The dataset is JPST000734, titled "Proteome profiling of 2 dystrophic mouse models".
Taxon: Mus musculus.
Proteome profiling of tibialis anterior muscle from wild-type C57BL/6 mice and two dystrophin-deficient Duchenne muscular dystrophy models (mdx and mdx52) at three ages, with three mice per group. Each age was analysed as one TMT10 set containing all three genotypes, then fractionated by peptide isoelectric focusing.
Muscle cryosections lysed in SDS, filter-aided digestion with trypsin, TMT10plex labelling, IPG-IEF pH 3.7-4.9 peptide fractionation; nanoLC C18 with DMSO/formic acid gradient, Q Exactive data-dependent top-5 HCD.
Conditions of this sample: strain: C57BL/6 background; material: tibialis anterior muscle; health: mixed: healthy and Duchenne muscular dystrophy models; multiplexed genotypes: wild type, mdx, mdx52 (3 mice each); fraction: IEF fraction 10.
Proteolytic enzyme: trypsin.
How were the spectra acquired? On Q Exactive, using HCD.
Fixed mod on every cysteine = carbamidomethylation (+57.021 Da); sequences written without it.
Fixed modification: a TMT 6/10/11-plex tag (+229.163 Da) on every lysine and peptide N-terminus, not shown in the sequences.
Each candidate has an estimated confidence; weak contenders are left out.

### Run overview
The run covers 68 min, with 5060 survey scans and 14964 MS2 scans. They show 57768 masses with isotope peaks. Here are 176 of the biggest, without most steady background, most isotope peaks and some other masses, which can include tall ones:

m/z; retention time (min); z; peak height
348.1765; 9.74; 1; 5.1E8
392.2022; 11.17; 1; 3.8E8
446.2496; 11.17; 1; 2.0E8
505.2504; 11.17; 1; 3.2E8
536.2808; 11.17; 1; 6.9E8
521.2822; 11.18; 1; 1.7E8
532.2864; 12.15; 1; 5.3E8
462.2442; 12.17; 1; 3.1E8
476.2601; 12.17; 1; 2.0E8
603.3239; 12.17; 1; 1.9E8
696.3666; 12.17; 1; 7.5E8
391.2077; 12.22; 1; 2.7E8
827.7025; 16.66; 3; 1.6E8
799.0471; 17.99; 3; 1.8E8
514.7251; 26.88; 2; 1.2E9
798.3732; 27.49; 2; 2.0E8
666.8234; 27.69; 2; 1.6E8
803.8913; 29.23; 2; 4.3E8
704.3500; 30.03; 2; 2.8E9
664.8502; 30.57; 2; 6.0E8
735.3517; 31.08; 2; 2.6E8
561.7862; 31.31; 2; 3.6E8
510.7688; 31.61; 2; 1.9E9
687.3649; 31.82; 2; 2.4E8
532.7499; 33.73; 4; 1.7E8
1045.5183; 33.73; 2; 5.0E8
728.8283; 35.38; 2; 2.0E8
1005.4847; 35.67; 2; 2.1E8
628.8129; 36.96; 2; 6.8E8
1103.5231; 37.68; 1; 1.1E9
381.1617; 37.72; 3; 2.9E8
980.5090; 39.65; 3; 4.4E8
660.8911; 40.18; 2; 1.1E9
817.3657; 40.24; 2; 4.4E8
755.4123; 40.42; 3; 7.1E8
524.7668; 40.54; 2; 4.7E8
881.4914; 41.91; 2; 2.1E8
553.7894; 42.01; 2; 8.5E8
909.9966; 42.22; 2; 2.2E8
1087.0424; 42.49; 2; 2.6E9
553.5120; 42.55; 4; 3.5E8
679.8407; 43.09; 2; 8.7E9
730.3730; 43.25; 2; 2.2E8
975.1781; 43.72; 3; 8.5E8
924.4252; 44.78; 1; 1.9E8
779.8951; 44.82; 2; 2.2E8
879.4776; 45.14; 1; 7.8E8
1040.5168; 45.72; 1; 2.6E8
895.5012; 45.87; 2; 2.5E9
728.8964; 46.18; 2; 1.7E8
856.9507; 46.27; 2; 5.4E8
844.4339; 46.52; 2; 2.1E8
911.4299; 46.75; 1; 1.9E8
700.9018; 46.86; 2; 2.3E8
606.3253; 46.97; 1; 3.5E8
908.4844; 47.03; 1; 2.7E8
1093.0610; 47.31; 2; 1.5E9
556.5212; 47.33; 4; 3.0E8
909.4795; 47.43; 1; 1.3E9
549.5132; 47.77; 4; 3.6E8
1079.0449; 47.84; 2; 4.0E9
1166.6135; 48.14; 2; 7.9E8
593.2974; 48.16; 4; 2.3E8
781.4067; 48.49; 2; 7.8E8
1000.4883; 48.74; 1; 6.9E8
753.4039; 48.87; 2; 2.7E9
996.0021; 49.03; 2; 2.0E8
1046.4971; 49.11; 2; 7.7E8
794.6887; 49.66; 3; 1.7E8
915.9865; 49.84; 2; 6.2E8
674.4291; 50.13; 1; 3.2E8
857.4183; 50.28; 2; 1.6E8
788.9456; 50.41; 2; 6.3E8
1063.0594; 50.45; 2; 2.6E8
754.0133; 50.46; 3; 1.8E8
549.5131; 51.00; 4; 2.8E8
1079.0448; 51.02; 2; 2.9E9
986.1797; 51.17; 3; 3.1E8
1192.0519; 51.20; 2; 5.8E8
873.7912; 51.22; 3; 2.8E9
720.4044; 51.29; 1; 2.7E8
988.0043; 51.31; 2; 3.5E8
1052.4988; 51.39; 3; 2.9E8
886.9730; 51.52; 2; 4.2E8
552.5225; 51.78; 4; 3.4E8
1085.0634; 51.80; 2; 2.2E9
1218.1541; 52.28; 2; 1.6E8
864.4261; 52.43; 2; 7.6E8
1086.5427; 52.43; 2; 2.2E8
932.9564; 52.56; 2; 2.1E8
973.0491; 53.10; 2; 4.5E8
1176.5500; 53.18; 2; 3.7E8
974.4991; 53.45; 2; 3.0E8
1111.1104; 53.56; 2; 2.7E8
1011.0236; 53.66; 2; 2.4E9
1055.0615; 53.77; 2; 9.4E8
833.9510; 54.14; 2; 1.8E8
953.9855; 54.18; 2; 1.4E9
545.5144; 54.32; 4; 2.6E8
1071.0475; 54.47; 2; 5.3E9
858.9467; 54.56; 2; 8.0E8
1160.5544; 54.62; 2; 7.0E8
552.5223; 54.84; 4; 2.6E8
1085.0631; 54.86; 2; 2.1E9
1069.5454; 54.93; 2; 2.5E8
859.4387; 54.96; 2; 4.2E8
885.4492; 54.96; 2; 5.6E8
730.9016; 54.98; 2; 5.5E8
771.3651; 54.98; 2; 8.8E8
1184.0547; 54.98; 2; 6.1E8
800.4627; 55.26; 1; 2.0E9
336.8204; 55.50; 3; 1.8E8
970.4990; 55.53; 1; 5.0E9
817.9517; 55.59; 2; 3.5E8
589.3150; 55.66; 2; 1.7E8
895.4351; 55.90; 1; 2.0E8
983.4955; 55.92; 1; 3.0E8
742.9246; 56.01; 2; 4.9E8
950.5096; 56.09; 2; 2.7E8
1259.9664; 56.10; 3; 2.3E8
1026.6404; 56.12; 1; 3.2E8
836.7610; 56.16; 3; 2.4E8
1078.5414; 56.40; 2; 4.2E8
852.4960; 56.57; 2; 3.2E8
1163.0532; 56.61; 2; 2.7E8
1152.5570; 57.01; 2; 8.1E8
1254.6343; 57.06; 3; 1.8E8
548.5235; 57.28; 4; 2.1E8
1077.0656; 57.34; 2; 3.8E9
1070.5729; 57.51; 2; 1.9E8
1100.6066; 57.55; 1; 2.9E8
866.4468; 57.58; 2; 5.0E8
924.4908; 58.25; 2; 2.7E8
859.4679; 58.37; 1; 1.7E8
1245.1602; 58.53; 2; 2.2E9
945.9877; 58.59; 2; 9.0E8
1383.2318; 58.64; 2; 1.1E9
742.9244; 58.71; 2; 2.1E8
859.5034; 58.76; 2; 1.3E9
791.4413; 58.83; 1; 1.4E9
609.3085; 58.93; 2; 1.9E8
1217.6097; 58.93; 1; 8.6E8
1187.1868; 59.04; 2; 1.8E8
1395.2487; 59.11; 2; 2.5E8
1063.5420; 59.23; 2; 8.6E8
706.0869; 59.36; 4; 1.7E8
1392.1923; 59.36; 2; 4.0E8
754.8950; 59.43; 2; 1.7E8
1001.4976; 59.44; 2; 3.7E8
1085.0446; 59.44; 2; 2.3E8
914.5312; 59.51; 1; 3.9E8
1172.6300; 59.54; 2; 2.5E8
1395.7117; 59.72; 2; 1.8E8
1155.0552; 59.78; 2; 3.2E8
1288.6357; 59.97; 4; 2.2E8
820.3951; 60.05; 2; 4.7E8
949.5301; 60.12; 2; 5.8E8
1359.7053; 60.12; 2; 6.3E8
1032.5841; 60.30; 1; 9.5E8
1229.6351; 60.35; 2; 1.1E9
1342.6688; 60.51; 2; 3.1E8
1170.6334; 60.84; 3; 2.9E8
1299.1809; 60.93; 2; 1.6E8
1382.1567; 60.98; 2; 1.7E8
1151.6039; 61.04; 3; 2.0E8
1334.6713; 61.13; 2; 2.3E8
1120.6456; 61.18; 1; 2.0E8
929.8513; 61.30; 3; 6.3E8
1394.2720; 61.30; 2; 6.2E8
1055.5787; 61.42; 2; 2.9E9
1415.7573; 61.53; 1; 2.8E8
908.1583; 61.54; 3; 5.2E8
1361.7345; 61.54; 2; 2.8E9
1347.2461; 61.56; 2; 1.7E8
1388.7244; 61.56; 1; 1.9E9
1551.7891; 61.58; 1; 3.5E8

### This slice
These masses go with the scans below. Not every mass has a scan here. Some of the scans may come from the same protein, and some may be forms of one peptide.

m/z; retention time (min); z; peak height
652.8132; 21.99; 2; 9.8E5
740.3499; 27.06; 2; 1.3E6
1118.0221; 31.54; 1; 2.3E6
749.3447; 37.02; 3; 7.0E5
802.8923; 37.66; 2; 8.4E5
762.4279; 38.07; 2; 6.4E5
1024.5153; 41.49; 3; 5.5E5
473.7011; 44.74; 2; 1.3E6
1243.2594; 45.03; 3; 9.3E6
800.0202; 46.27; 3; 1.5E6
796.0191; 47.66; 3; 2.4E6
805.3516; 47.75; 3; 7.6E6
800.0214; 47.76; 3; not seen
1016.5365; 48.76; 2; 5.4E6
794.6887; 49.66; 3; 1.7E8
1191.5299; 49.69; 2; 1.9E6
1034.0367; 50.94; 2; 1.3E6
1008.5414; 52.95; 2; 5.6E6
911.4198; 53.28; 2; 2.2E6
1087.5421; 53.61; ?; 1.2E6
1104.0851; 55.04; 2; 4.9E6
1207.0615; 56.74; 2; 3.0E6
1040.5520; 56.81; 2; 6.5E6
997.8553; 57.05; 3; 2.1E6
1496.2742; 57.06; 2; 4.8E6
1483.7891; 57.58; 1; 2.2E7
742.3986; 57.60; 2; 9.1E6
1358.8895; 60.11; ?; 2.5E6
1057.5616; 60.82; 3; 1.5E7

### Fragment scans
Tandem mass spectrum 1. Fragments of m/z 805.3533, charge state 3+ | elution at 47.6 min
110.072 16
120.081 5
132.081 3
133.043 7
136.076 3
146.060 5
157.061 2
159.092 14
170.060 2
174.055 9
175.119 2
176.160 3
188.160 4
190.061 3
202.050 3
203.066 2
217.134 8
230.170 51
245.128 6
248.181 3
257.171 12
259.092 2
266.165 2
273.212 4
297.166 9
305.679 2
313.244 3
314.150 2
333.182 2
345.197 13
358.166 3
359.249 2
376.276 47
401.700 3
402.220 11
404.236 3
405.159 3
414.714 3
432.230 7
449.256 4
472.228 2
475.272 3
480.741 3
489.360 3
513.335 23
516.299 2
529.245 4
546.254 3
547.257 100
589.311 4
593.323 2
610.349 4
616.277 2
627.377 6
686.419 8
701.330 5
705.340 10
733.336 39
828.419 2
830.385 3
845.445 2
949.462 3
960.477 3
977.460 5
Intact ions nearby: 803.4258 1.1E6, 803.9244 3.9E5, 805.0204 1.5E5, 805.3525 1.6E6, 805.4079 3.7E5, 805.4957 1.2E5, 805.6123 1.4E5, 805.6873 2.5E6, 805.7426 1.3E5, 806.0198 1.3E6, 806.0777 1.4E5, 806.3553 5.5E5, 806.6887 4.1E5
Ion assignments:
mz,ion
376.276,y1
513.335,y2
257.171,y2++
627.377,y3
845.445,y4
960.477,y5
480.741,y5++
345.197,b1
432.230,b2
547.257,b3
733.336,b4
830.385,b5
977.460,b6
359.249,y1-NH3
610.349,y3-NH3
305.679,y3-NH3++
828.419,y4-NH3
414.714,y4-NH3++
472.228,y5-NH3++
529.245,b3-H2O
404.236,a2
705.340,a4
949.462,a6
203.066,int. SD
217.134,int. PF-CO
245.128,int. PF
405.159,int. PFC
110.072,imm H
120.081,imm F
133.043,imm C(cam)
159.092,imm W
230.170,tag ion
Putative IDs:
#1 DSDWPFCSDDDW(diox)NHK (90%)

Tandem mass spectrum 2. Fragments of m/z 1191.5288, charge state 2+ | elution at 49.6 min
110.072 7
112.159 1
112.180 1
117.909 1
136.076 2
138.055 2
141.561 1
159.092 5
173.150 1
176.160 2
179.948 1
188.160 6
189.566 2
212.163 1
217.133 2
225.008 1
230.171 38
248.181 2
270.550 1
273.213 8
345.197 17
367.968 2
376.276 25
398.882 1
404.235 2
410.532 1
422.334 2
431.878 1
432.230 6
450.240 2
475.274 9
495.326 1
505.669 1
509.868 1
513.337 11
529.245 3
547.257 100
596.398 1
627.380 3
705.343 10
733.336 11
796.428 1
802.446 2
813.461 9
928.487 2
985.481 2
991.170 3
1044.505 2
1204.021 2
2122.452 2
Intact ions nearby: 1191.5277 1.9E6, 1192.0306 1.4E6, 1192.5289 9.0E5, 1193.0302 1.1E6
Relative to scan 1, the neutral mass is about 32.00 Da lighter. Shared peaks include scan 1's b1, b2, b3, b4, y1, y2 and y3. Shifted by that mass: that scan's y4 to 813.461, y5 to 928.487.
Ion assignments:
mz,ion
376.276,y1
513.337,y2
627.380,y3
813.461,y4
928.487,y5
345.197,b1
432.230,b2
547.257,b3
733.336,b4
495.326,y2-H2O
796.428,y4-NH3
529.245,b3-H2O
404.235,a2
705.343,a4
110.072,imm H
159.092,imm W
230.171,tag ion
Putative IDs:
#1 DSDWPFCSDDDWNHK (99%)

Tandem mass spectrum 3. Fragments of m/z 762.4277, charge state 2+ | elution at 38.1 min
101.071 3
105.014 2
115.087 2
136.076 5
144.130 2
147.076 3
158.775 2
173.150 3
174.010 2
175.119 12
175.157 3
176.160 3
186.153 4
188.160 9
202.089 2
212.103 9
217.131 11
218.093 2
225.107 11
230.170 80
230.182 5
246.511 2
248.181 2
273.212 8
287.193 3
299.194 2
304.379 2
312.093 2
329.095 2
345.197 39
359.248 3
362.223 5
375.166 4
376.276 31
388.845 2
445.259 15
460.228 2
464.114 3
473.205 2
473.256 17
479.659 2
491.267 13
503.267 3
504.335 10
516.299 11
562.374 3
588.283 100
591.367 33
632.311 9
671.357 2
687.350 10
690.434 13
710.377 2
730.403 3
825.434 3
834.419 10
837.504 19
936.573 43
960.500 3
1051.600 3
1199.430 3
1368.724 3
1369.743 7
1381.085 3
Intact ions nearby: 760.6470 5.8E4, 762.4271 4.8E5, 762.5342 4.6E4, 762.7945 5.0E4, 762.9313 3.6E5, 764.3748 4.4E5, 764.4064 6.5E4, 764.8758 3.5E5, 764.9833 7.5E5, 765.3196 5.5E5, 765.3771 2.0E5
Ion assignments:
mz,ion
376.276,y1
504.335,y2
591.367,y3
690.434,y4
837.504,y5
936.573,y6
1051.600,y7
345.197,b1
473.256,b2
588.283,b3
687.350,b4
834.419,b5
359.248,y1-NH3
445.259,a2
101.071,imm Q
230.170,tag ion
Putative IDs:
#1 DQN(deam)VFVSQK (99%)

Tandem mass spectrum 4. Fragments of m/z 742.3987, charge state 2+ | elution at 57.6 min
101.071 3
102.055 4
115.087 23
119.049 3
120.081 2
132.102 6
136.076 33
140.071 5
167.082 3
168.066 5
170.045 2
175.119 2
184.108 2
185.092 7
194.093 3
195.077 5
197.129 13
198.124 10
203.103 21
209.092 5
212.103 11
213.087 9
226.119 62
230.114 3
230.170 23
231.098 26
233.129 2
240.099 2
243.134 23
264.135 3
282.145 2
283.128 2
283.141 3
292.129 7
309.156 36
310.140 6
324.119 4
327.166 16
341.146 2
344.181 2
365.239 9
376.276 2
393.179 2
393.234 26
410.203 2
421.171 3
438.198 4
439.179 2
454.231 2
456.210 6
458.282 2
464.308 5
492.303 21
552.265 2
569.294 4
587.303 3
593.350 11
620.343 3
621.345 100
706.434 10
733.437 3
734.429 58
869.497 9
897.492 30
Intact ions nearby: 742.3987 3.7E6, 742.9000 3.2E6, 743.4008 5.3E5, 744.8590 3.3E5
Ion assignments:
mz,ion
132.102,y1
587.303,y5
393.234,b1
492.303,b2
621.345,b3
734.429,b4
897.492,b5
243.134,y2-H2O
344.181,y3-H2O
569.294,y5-H2O
365.239,a1
464.308,a2
593.350,a3
706.434,a4
869.497,a5
198.124,int. PQ-CO
203.103,int. TE-CO
212.103,int. QT-H2O
213.087,int. TE-H2O
226.119,int. PQ
230.114,int. QT
231.098,int. TE
309.156,int. PQT-H2O
327.166,int. PQT
456.210,int. PQTE
101.071,imm Q
102.055,imm E
136.076,imm Y
230.170,tag ion
Putative IDs:
#1 YVEIYPQTEL (98%)

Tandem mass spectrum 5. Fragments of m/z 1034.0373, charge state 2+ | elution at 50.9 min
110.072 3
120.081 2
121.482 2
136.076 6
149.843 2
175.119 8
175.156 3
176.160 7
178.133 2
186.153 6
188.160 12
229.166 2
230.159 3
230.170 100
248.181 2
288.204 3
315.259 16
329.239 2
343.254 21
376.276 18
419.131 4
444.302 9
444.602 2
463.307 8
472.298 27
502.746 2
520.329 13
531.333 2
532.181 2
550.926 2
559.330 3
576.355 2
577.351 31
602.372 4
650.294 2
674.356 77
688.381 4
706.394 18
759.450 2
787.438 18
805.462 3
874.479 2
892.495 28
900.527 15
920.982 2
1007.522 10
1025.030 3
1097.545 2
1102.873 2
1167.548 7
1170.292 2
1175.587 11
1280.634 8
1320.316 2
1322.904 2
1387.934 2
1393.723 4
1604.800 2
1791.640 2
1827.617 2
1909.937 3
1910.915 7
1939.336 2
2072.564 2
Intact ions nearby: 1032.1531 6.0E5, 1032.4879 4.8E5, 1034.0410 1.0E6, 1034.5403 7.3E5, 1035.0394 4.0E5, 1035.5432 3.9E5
Ion assignments:
mz,ion
376.276,y1
463.307,y2
520.329,y3
577.351,y4
706.394,y5
805.462,y6
892.495,y7
1007.522,y8
1167.548,y9
1280.634,y10
1393.723,y11
343.254,b1
472.298,b2
559.330,b3
674.356,b4
787.438,b5
900.527,b6
1175.587,b8
688.381,y5-H2O
874.479,y7-H2O
315.259,a1
444.302,a2
531.333,a3
759.450,a5
1025.030,prec-H2O++
230.170,tag ion
Putative IDs:
#1 LESDILCDSVEGGSK (99%)

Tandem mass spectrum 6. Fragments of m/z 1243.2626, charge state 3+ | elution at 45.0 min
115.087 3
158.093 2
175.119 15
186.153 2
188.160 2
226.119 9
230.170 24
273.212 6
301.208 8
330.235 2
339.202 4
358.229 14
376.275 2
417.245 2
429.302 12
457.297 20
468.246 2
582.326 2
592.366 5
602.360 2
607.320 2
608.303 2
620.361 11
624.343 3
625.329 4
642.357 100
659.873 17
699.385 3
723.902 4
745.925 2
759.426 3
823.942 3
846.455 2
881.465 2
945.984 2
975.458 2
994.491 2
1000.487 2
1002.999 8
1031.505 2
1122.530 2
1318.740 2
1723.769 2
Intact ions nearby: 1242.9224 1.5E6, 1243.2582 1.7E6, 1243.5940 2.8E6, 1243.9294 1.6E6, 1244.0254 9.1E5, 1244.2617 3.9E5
Ion assignments:
mz,ion
175.119,y1
417.245,y3
642.357,y5
975.458,y8
1122.530,y9
301.208,b1
358.229,b2
457.297,b3
620.361,b4
846.455,b6
602.360,b7++
1318.740,b8
659.873,b8++
723.902,b9++
759.426,b10++
823.942,b11++
1002.999,b14++
1031.505,b15++
158.093,y1-NH3
624.343,y5-H2O
625.329,y5-NH3
994.491,b14-NH3++
273.212,a1
330.235,a2
429.302,a3
592.366,a4
226.119,int. PQ
339.202,int. PQL
468.246,int. PQLE
699.385,int. PEKD
230.170,tag ion
Putative IDs:
#1 AGVYPEKDQAENEDGAQENTFSMDPQLER as its M+1 isotope (95%)

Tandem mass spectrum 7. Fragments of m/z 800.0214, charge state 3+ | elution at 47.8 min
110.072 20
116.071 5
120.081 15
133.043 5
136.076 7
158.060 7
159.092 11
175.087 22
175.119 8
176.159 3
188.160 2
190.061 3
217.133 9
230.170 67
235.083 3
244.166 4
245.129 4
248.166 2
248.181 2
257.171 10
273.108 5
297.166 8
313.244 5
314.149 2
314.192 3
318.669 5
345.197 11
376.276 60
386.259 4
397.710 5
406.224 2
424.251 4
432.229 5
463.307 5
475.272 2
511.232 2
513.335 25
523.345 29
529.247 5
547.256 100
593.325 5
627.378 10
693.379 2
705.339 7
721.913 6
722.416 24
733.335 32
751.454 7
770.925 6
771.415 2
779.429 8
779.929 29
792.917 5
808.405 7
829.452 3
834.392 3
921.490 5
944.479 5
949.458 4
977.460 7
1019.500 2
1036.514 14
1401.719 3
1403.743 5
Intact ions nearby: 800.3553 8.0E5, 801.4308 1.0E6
Against scan 2, the neutral mass is about 16.00 Da heavier. Recurring here: that scan's b1, b2, b3, b4, y1, y2 and y3. Shifted by that mass: that scan's y4 to 829.452, y5 to 944.479.
Ion assignments:
mz,ion
376.276,y1
513.335,y2
257.171,y2++
627.378,y3
314.192,y3++
829.452,y4
944.479,y5
345.197,b1
432.229,b2
547.256,b3
733.335,b4
977.460,b6
529.247,b3-H2O
705.339,a4
949.458,a6
217.133,int. PF-CO
245.129,int. PF
110.072,imm H
120.081,imm F
133.043,imm C(cam)
159.092,imm W
230.170,tag ion
Putative IDs:
#1 DSDWPFCSDDDW(ox)NHK (90%)

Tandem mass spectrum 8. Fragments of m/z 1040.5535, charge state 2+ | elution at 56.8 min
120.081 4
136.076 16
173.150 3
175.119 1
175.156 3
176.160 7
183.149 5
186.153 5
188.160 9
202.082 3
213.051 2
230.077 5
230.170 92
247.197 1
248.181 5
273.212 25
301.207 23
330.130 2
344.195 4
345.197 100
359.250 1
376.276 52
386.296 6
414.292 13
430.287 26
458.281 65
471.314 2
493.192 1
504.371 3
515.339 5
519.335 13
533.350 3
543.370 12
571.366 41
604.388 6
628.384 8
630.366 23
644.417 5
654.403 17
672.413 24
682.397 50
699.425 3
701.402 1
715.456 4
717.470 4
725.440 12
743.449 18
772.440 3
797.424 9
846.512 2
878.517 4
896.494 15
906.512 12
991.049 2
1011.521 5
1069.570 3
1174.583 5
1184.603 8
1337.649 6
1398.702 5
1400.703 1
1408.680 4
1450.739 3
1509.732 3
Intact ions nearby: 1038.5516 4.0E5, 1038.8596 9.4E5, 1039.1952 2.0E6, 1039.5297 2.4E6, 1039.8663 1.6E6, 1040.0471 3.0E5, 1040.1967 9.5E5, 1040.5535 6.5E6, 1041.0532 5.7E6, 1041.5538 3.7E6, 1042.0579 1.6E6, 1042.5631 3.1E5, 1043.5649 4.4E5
Ion assignments:
mz,ion
376.276,y1
519.335,y2
682.397,y3
797.424,y4
896.494,y5
1011.521,y6
1174.583,y7
1337.649,y8
1408.680,y9
1509.732,y10
345.197,b1
458.281,b2
571.366,b3
672.413,b4
743.449,b5
906.512,b6
1069.570,b7
1184.603,b8
1398.702,b10
359.250,y1-NH3
654.403,b4-H2O
725.440,b5-H2O
430.287,a2
543.370,a3
644.417,a4
715.456,a5
878.517,a6
330.130,int. DVD
493.192,int. YDVD
136.076,imm Y
230.170,tag ion
Putative IDs:
#1 DLLTAYYDVDYE(me)K (90%)

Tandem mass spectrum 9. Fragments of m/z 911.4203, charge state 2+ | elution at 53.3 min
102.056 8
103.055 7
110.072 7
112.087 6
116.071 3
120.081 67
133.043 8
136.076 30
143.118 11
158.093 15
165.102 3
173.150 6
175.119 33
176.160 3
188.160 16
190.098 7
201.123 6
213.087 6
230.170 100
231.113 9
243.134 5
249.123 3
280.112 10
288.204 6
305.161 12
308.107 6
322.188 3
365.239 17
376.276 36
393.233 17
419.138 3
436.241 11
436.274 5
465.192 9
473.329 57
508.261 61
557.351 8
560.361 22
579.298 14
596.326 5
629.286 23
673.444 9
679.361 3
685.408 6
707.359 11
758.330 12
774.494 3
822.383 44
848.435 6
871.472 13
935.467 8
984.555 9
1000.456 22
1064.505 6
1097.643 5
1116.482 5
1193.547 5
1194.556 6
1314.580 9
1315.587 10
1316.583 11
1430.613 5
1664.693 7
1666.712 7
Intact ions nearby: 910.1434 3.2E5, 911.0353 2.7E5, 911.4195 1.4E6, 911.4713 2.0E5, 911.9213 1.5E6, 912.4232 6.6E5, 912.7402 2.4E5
Ion assignments:
mz,ion
175.119,y1
322.188,y2
629.286,y4
758.330,y5
1000.456,y7
1314.580,y10
393.233,b1
508.261,b2
579.298,b3
707.359,b4
822.383,b5
935.467,b6
1064.505,b7
1193.547,b8
158.093,y1-NH3
305.161,y2-NH3
465.192,y3-NH3
365.239,a1
679.361,a4
243.134,int. LE
280.112,int. FC-CO
308.107,int. FC
102.056,imm E
112.087,imm R-NH3
120.081,imm F
133.043,imm C(cam)
136.076,imm Y
230.170,tag ion
1194.556,b8 M+1
1315.587,y10 M+1
1316.583,y10 M+2
Putative IDs:
#1 YDAQDLEEFCFR (99%)

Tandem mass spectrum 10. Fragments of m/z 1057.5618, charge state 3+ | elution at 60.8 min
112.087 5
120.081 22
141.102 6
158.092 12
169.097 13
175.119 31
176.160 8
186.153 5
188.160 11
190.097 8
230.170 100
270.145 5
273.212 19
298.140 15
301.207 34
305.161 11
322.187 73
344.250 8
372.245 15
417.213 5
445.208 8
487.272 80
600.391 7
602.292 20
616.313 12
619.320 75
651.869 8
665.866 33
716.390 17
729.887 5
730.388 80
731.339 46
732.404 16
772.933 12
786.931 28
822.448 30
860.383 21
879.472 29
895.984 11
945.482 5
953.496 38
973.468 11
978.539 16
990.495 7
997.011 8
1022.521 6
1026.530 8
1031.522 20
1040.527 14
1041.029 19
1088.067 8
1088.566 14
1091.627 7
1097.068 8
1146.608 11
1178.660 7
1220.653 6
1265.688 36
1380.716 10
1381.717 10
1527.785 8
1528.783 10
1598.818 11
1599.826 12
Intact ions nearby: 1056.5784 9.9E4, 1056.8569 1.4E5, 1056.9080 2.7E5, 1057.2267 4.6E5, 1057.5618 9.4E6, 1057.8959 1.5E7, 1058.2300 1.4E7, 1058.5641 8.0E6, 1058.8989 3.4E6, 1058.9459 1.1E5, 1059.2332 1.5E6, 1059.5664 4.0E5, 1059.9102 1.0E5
Ion assignments:
mz,ion
175.119,y1
322.187,y2
619.320,y5
732.404,y6
879.472,y7
978.539,y8
1091.627,y9
1178.660,y10
1265.688,y11
1380.716,y12
1527.785,y13
1598.818,y14
301.207,b1
372.245,b2
487.272,b3
616.313,b4
731.339,b5
860.383,b6
973.468,b7
665.866,b8++
730.388,b9++
786.931,b10++
822.448,b11++
895.984,b12++
953.496,b13++
997.011,b14++
1040.527,b15++
1097.068,b16++
1146.608,b17++
158.092,y1-NH3
305.161,y2-NH3
602.292,y5-NH3
1031.522,b15-H2O++
1088.067,b16-H2O++
1088.566,b16-NH3++
273.212,a1
344.250,a2
141.102,int. PA-CO
169.097,int. PA
298.140,int. PAE
445.208,int. PAEF
600.391,int. ELK
112.087,imm R-NH3
120.081,imm F
230.170,tag ion
1041.029,b15++ M+1
1381.717,y12 M+1
1528.783,y13 M+1
1599.826,y14 M+1
Putative IDs:
#1 AADEDELKEIAFDSSLVFIPAEFR (99%)

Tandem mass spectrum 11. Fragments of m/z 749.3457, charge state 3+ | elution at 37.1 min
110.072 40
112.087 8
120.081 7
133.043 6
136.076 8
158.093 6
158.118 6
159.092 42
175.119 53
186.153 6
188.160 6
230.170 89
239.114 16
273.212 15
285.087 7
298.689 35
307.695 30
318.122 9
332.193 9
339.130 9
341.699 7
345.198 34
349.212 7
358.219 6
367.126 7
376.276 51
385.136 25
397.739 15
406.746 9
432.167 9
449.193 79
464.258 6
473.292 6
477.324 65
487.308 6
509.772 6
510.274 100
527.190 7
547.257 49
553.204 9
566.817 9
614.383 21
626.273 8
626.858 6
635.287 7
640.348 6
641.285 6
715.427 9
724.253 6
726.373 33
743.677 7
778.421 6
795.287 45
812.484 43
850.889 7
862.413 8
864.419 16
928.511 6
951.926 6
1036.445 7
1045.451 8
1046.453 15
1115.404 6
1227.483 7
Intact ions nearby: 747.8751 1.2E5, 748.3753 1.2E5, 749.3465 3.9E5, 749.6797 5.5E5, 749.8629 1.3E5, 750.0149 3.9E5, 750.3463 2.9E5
Ion assignments:
mz,ion
175.119,y1
449.193,y3
724.253,y5
795.287,y6
1227.483,y10
345.198,b1
547.257,b3
510.274,b5++
566.817,b6++
640.348,b7++
726.373,b9++
158.093,y1-NH3
318.122,y2-NH3
432.167,y3-NH3
743.677,prec-NH3+++
112.087,imm R-NH3
120.081,imm F
133.043,imm C(cam)
230.170,tag ion
Putative IDs:
#1 N(deam)SDKDIFGDACDNCR (99%)

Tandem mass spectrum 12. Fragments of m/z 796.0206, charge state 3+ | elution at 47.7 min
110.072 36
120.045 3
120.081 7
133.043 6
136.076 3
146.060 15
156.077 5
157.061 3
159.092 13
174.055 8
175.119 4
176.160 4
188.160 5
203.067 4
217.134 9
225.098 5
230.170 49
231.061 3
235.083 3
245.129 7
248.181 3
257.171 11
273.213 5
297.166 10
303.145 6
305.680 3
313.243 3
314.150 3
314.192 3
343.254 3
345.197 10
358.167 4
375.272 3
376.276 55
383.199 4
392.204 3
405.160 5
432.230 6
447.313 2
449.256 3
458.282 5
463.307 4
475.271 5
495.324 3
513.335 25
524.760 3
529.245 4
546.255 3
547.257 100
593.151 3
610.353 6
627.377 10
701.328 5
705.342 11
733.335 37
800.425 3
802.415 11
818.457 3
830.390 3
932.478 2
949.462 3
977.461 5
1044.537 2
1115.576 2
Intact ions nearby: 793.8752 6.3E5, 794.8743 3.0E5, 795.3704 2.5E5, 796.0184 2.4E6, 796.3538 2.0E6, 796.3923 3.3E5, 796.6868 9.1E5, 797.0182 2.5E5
Compared with scan 2, this peptide measures about 4.00 Da heavier. Shared peaks include scan 2's b1, b2, b3, b4, y1, y2 and y3. Shifted by that mass: that scan's y5 to 932.478.
Ion assignments:
mz,ion
376.276,y1
513.335,y2
257.171,y2++
627.377,y3
314.192,y3++
932.478,y5
345.197,b1
432.230,b2
547.257,b3
733.335,b4
830.390,b5
977.461,b6
495.324,y2-H2O
610.353,y3-NH3
305.680,y3-NH3++
800.425,y4-NH3
529.245,b3-H2O
705.342,a4
949.462,a6
203.067,int. SD
217.134,int. PF-CO
231.061,int. DD
245.129,int. PF
405.160,int. PFC
110.072,imm H
120.081,imm F
133.043,imm C(cam)
159.092,imm W
230.170,tag ion
Putative IDs:
#1 DSDWPFCSDDDW(kyn)NHK (90%)

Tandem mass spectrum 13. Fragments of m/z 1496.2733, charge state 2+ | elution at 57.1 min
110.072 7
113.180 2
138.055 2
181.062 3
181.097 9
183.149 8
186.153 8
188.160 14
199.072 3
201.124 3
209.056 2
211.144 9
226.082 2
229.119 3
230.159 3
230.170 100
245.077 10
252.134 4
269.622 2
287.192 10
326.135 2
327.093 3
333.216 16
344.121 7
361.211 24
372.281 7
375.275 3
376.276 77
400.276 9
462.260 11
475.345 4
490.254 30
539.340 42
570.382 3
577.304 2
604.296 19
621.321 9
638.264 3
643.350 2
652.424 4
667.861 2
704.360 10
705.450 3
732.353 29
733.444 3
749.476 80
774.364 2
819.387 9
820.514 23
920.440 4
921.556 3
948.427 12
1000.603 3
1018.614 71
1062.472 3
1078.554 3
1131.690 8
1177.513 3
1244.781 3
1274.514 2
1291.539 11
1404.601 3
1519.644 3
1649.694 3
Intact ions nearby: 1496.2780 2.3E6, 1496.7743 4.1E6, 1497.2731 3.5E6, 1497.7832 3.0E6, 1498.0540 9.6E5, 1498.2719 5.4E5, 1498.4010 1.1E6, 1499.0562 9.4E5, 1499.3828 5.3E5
Ion assignments:
mz,ion
376.276,y1
539.340,y2
652.424,y3
749.476,y4
820.514,y5
921.556,y6
1018.614,y7
1131.690,y8
1244.781,y9
361.211,b1
490.254,b2
604.296,b3
732.353,b4
819.387,b5
948.427,b6
1062.472,b7
1291.539,b9
1519.644,b11
1000.603,y7-H2O
1274.514,b9-NH3
333.216,a1
462.260,a2
704.360,a4
920.440,a6
183.149,int. IP-CO
201.124,int. DI-CO
211.144,int. IP
229.119,int. DI
245.077,int. DE
344.121,int. NND
230.170,tag ion
Putative IDs:
#1 MENQSENNDIDEVIIPTAPLYK (99%)

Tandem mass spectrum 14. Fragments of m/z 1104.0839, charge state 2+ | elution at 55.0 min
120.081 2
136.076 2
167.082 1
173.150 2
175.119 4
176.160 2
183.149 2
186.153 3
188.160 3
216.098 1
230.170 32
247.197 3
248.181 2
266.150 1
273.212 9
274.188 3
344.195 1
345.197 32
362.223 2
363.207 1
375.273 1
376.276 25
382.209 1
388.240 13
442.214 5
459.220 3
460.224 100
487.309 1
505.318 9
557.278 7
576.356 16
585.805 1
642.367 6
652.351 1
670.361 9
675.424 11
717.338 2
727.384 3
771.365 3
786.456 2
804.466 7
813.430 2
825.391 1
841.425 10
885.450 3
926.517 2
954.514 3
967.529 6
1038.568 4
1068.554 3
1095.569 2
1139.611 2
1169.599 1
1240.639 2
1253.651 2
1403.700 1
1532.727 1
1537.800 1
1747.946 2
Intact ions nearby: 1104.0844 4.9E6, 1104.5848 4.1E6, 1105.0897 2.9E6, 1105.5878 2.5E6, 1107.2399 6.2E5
Ion assignments: no assignments
Putative IDs: unassigned

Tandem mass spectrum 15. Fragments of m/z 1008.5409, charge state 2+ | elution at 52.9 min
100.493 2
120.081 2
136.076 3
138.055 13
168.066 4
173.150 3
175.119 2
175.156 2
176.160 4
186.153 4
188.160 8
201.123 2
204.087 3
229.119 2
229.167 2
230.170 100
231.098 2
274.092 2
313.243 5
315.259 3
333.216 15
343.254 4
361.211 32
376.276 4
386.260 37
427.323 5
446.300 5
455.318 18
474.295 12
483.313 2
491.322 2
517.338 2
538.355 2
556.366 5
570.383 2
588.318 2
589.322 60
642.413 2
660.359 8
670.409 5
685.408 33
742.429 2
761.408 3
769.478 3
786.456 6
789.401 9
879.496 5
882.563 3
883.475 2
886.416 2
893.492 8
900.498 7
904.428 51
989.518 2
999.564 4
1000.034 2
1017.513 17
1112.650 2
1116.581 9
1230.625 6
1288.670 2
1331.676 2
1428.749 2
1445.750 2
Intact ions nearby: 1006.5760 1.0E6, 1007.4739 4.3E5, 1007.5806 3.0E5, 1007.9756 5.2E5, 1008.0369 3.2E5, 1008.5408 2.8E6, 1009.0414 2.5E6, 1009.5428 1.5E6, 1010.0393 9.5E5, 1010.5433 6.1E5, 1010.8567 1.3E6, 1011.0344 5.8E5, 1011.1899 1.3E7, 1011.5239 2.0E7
Ion assignments:
mz,ion
231.098,y2
685.408,y4
786.456,y5
900.498,y6
999.564,y7
1112.650,y8
361.211,b1
474.295,b2
589.322,b3
660.359,b4
789.401,b5
904.428,b6
1017.513,b7
1116.581,b8
1230.625,b9
1331.676,b10
893.492,b12++
883.475,y6-NH3
886.416,b6-H2O
333.216,a1
446.300,a2
761.408,a5
989.518,a7
1000.034,prec-NH3++
201.123,int. LD-CO
229.119,int. LD
427.323,int. PK-CO
455.318,int. PK
538.355,int. TPK-H2O
556.366,int. TPK
670.409,int. NTPK
230.170,tag ion
Putative IDs:
#1 MLDAEDIVNTPKPD (99%)

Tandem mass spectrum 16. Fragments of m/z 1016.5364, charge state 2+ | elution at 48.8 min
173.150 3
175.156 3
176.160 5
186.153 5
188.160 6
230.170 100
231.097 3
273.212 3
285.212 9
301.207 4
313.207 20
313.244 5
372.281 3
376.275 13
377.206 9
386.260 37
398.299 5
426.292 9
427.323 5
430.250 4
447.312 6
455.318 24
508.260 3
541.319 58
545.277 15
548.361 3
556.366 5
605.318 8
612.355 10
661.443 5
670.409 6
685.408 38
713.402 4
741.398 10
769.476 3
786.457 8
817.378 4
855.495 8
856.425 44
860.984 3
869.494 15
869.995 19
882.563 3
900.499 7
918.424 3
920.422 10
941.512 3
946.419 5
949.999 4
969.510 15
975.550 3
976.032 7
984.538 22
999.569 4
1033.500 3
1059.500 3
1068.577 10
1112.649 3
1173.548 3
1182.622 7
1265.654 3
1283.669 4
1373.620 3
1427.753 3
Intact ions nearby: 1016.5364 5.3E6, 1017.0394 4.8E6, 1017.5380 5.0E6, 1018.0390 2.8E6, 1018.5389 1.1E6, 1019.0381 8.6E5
Compared with scan 15, the neutral mass is about 15.99 Da heavier. The peaks in common include that scan's y2, y4, y5, y6, y7 and y8. Shifted by that mass: scan 15's b1 to 377.206, b3 to 605.318, b6 to 920.422, b7 to 1033.500.
Ion assignments:
mz,ion
231.097,y2
685.408,y4
786.457,y5
900.499,y6
999.569,y7
1112.649,y8
1427.753,y11
377.206,b1
605.318,b3
920.422,b6
1033.500,b7
426.292,b2-CH4SO
541.319,b3-CH4SO
612.355,b4-CH4SO
741.398,b5-CH4SO
856.425,b6-CH4SO
969.510,b7-CH4SO
1068.577,b8-CH4SO
1182.622,b9-CH4SO
1283.669,b10-CH4SO
941.512,b13-NH3++
984.538,prec-CH4SO++
230.170,tag ion
Putative IDs:
#1 M(ox)LDAEDIVNTPKPD (90%)

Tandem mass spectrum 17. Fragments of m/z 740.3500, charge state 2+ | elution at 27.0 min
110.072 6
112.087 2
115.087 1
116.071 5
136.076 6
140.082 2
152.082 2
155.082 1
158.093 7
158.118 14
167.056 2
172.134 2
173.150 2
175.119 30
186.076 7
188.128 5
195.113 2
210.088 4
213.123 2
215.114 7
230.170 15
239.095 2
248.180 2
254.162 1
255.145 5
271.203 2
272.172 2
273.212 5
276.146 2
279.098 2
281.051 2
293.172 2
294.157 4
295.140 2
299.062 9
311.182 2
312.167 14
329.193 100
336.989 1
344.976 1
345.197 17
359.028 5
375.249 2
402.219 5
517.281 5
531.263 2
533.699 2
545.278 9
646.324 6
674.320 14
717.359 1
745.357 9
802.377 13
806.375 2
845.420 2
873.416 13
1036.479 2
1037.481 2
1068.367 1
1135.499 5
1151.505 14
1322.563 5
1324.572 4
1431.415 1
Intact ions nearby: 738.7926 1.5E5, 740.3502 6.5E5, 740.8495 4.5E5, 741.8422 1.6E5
Ion assignments:
mz,ion
175.119,y1
272.172,y2
329.193,y3
806.375,y8
1135.499,y11
345.197,b1
402.219,b2
545.278,b3
674.320,b4
745.357,b5
802.377,b6
873.416,b7
1036.479,b8
1151.505,b9
158.093,y1-NH3
254.162,y2-H2O
255.145,y2-NH3
311.182,y3-H2O
312.167,y3-NH3
517.281,a3
646.324,a4
717.359,a5
845.420,a7
155.082,int. GP
279.098,int. YD
112.087,imm R-NH3
136.076,imm Y
230.170,tag ion
1037.481,b8 M+1
Putative IDs:
#1 DGE(me)EAGAYDGPR (65%)
#2 DGEE(me)AGAYDGPR (25%)
Same sequence; the site is what is uncertain.

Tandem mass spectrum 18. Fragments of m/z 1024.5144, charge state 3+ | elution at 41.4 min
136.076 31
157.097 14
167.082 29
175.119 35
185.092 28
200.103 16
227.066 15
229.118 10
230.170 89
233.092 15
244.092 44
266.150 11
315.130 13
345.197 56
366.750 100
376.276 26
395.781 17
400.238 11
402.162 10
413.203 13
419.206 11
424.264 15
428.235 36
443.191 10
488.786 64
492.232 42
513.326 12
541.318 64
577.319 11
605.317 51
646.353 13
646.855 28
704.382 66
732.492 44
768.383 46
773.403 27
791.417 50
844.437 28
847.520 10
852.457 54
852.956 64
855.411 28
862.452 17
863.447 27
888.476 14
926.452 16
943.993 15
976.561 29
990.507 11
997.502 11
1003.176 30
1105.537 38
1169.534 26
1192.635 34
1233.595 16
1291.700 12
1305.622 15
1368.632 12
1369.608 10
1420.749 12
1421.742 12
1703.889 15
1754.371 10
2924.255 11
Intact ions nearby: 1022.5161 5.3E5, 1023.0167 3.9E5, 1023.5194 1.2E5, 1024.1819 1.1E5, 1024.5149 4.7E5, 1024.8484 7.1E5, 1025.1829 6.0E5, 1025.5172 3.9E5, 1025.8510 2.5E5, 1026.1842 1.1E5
Ion assignments:
mz,ion
175.119,y1
732.492,y4
366.750,y4++
847.520,y5
424.264,y5++
976.561,y6
488.786,y6++
1192.635,y8
1291.700,y9
646.353,y9++
1420.749,y10
1703.889,y13
852.457,y13++
345.197,b1
492.232,b2
605.317,b3
768.383,b4
855.411,b5
926.452,b6
1169.534,b8
1368.632,b10
428.235,b2-CH4SO
541.318,b3-CH4SO
704.382,b4-CH4SO
791.417,b5-CH4SO
862.452,b6-CH4SO
990.507,b7-CH4SO
1105.537,b8-CH4SO
1233.595,b9-CH4SO
577.319,a3
1003.176,prec-CH4SO+++
157.097,int. PS-CO
167.082,int. PS-H2O
185.092,int. PS
200.103,int. AQ
229.118,int. VE
244.092,int. QD
315.130,int. AQD
402.162,int. SAQD
413.203,int. PSVE
443.191,int. AQDQ
136.076,imm Y
230.170,tag ion
852.956,y13++ M+1
1421.742,y10 M+1
Putative IDs:
#1 DM(ox)LYSAQDQAPSVEVTDEDTVKR (99%)

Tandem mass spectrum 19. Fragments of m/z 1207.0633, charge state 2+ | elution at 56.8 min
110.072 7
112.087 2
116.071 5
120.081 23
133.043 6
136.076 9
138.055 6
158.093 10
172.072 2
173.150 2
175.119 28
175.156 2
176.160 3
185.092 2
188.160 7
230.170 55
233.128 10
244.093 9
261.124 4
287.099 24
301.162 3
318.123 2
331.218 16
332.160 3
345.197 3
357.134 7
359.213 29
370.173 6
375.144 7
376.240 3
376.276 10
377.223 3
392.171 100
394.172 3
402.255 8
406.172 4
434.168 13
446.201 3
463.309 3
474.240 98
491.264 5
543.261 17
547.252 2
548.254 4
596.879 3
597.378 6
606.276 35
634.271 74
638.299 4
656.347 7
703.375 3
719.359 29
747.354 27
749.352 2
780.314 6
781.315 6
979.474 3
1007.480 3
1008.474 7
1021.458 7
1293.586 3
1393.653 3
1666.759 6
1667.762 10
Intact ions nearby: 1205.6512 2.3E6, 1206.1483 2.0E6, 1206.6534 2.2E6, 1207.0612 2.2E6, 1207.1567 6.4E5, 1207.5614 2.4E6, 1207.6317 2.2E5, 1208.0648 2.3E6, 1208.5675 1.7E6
Ion assignments:
mz,ion
175.119,y1
392.171,y3
780.314,y6
1021.458,y8
1666.759,y14
359.213,b1
474.240,b2
634.271,b3
747.354,b4
1007.480,b6
158.093,y1-NH3
318.123,y2-NH3
375.144,y3-NH3
331.218,a1
606.276,a3
719.359,a4
979.474,a6
233.128,int. PY-CO
261.124,int. PY
332.160,int. PYA
446.201,int. PYAN
547.252,int. PYANT
112.087,imm R-NH3
133.043,imm C(cam)
136.076,imm Y
230.170,tag ion
781.315,y6 M+1
1667.762,y14 M+1
Putative IDs:
#1 EDCLPYANTVLQCLDGCR (99%)

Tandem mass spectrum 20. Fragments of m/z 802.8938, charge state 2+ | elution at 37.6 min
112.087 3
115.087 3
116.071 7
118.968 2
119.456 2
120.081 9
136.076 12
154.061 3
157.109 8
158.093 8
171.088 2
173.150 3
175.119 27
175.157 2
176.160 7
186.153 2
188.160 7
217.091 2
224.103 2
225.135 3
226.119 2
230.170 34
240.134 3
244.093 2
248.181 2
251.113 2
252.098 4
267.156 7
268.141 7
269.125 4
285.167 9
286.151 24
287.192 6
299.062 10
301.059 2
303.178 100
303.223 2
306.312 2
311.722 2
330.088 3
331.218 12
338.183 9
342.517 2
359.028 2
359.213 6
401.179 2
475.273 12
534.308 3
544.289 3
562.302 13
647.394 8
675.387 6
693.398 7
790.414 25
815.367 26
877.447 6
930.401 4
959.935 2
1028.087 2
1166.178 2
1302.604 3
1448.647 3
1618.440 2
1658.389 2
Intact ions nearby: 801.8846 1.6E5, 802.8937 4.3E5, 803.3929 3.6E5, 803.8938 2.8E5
Ion assignments:
mz,ion
175.119,y1
303.178,y2
815.367,y6
930.401,y7
331.218,b1
475.273,b3
562.302,b4
675.387,b5
790.414,b6
877.447,b7
1302.604,b10
157.109,y1-H2O
158.093,y1-NH3
285.167,y2-H2O
286.151,y2-NH3
401.179,y3-NH3
544.289,b4-H2O
303.223,a1
534.308,a4
647.394,a5
244.093,int. DQ
112.087,imm R-NH3
120.081,imm F
136.076,imm Y
230.170,tag ion
Putative IDs:
#1 TGSSLN(deam)SFYDQR (99%)

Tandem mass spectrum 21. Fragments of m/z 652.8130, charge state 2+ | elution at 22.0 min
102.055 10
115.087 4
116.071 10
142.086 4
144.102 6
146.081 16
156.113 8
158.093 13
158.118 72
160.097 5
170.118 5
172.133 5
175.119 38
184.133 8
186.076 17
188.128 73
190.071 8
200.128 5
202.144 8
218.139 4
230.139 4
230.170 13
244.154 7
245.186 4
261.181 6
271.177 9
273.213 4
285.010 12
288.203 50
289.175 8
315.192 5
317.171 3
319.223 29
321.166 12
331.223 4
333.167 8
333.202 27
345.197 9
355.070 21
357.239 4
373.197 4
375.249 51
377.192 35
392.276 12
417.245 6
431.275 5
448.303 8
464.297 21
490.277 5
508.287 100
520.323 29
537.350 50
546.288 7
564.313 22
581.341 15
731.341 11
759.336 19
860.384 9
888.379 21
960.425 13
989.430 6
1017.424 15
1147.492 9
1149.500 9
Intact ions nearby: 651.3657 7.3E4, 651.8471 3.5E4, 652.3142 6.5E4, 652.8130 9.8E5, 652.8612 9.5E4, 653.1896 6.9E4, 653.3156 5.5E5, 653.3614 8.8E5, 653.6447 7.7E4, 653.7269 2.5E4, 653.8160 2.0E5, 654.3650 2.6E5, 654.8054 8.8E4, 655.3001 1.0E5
Ion assignments:
mz,ion
175.119,y1
288.203,y2
417.245,y3
546.288,y4
960.425,y8
345.197,b1
759.336,b5
888.379,b6
1017.424,b7
158.093,y1-NH3
271.177,y2-NH3
731.341,a5
860.384,a6
989.430,a7
102.055,imm E
230.170,tag ion
Putative IDs:
#1 DTD(-h2o)SEEEIR (55%)
#2 DTDS(-h2o)EEEIR (20%)
#3 DTDSE(-h2o)EEIR (5%)
#4 none of these (20%)
Same sequence; the site is what is uncertain.

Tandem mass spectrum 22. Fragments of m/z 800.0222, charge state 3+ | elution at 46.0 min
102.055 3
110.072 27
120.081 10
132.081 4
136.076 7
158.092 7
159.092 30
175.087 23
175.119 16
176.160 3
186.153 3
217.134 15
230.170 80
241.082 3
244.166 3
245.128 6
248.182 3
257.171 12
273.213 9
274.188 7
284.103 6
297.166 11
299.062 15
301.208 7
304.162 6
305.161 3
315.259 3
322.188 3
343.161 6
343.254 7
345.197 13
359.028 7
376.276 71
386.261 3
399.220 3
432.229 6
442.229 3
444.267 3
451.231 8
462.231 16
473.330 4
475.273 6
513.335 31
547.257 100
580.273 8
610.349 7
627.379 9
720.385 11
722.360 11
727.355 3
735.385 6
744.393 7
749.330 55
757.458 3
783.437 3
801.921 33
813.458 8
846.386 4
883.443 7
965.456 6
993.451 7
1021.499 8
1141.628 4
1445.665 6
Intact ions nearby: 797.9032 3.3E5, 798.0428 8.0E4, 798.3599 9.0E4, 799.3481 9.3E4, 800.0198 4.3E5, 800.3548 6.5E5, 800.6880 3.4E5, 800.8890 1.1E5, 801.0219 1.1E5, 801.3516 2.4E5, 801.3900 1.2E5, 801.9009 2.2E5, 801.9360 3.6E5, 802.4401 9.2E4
Same precursor as scan 7, but 2 min earlier. A modification may sit on another residue here, which would move the fragments between the two sites. Recurring here: scan 7's b1, b2, b3, y1, y2, y2++ and y3.
Ion assignments:
mz,ion
376.276,y1
513.335,y2
257.171,y2++
627.379,y3
813.458,y4
345.197,b1
432.229,b2
547.257,b3
749.330,b4
846.386,b5
993.451,b6
610.349,y3-NH3
965.456,a6
217.134,int. PF-CO
245.128,int. PF
110.072,imm H
120.081,imm F
159.092,imm W
230.170,tag ion
Putative IDs:
#1 DSDW(ox)PFCSDDDWNHK (90%)

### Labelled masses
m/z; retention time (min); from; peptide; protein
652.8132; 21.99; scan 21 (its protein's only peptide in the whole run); DTD(-h2o)SEEEIR (site uncertain); Calm1 (or a close relative) (rests on one peptide)
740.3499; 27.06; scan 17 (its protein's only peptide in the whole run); DGE(me)EAGAYDGPR (site uncertain); Pdia3 (rests on one peptide)
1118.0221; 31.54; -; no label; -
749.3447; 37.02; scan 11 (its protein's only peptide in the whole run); N(deam)SDKDIFGDACDNCR; Thbs4 (rests on one peptide)
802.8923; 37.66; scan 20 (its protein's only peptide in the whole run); TGSSLN(deam)SFYDQR; Ranbp2 (rests on one peptide)
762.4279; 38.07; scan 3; DQN(deam)VFVSQK; Col6a3
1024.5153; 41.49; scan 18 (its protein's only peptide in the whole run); DM(ox)LYSAQDQAPSVEVTDEDTVKR; Xpr1 (rests on one peptide)
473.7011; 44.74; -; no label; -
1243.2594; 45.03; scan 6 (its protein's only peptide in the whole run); AGVYPEKDQAENEDGAQENTFSMDPQLER as its M+1 isotope; Dnm2 (rests on one peptide)
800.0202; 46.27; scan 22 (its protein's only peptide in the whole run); DSDW(ox)PFCSDDDWNHK; Fga (rests on one peptide)
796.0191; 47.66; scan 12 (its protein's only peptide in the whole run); DSDWPFCSDDDW(kyn)NHK; Fga (rests on one peptide)
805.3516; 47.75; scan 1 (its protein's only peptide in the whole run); DSDWPFCSDDDW(diox)NHK; Fga (rests on one peptide)
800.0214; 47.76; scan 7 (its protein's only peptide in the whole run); DSDWPFCSDDDW(ox)NHK; Fga (rests on one peptide)
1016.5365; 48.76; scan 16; M(ox)LDAEDIVNTPKPD; Actn3 (or a close relative)
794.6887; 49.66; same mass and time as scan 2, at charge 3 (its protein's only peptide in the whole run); DSDWPFCSDDDWNHK; Fga (rests on one peptide)
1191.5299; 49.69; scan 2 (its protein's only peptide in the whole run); DSDWPFCSDDDWNHK; Fga (rests on one peptide)
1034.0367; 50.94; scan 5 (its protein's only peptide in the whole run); LESDILCDSVEGGSK; Map4 (rests on one peptide)
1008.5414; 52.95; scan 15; MLDAEDIVNTPKPD; Actn3 (or a close relative)
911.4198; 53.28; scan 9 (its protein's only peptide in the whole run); YDAQDLEEFCFR; Rcbtb2 (rests on one peptide)
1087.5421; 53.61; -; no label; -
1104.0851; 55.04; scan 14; no label; -
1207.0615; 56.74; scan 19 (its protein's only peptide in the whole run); EDCLPYANTVLQCLDGCR; Tbcd (rests on one peptide)
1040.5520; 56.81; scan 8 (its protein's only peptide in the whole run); DLLTAYYDVDYE(me)K; Pdia3 (rests on one peptide)
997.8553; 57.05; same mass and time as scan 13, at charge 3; MENQSENNDIDEVIIPTAPLYK; Tsg101
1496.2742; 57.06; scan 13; MENQSENNDIDEVIIPTAPLYK; Tsg101
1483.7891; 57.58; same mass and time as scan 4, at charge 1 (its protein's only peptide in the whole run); YVEIYPQTEL; Cdnf (rests on one peptide)
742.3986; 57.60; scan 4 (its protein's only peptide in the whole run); YVEIYPQTEL; Cdnf (rests on one peptide)
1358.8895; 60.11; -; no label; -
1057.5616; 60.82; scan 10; AADEDELKEIAFDSSLVFIPAEFR; Col6a3

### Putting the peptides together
- Scans 3 and 10: 2 peptides of Collagen, type VI, alpha 3 (Col6a3, J3QQ16). These scans cover residues 178-201 and 1238-1246 of its 2677 residues.
- Scans 8 and 17: 2 peptides of Protein disulfide-isomerase A3 (Pdia3, P27773). These scans cover residues 108-119 and 259-271 of its 505 residues.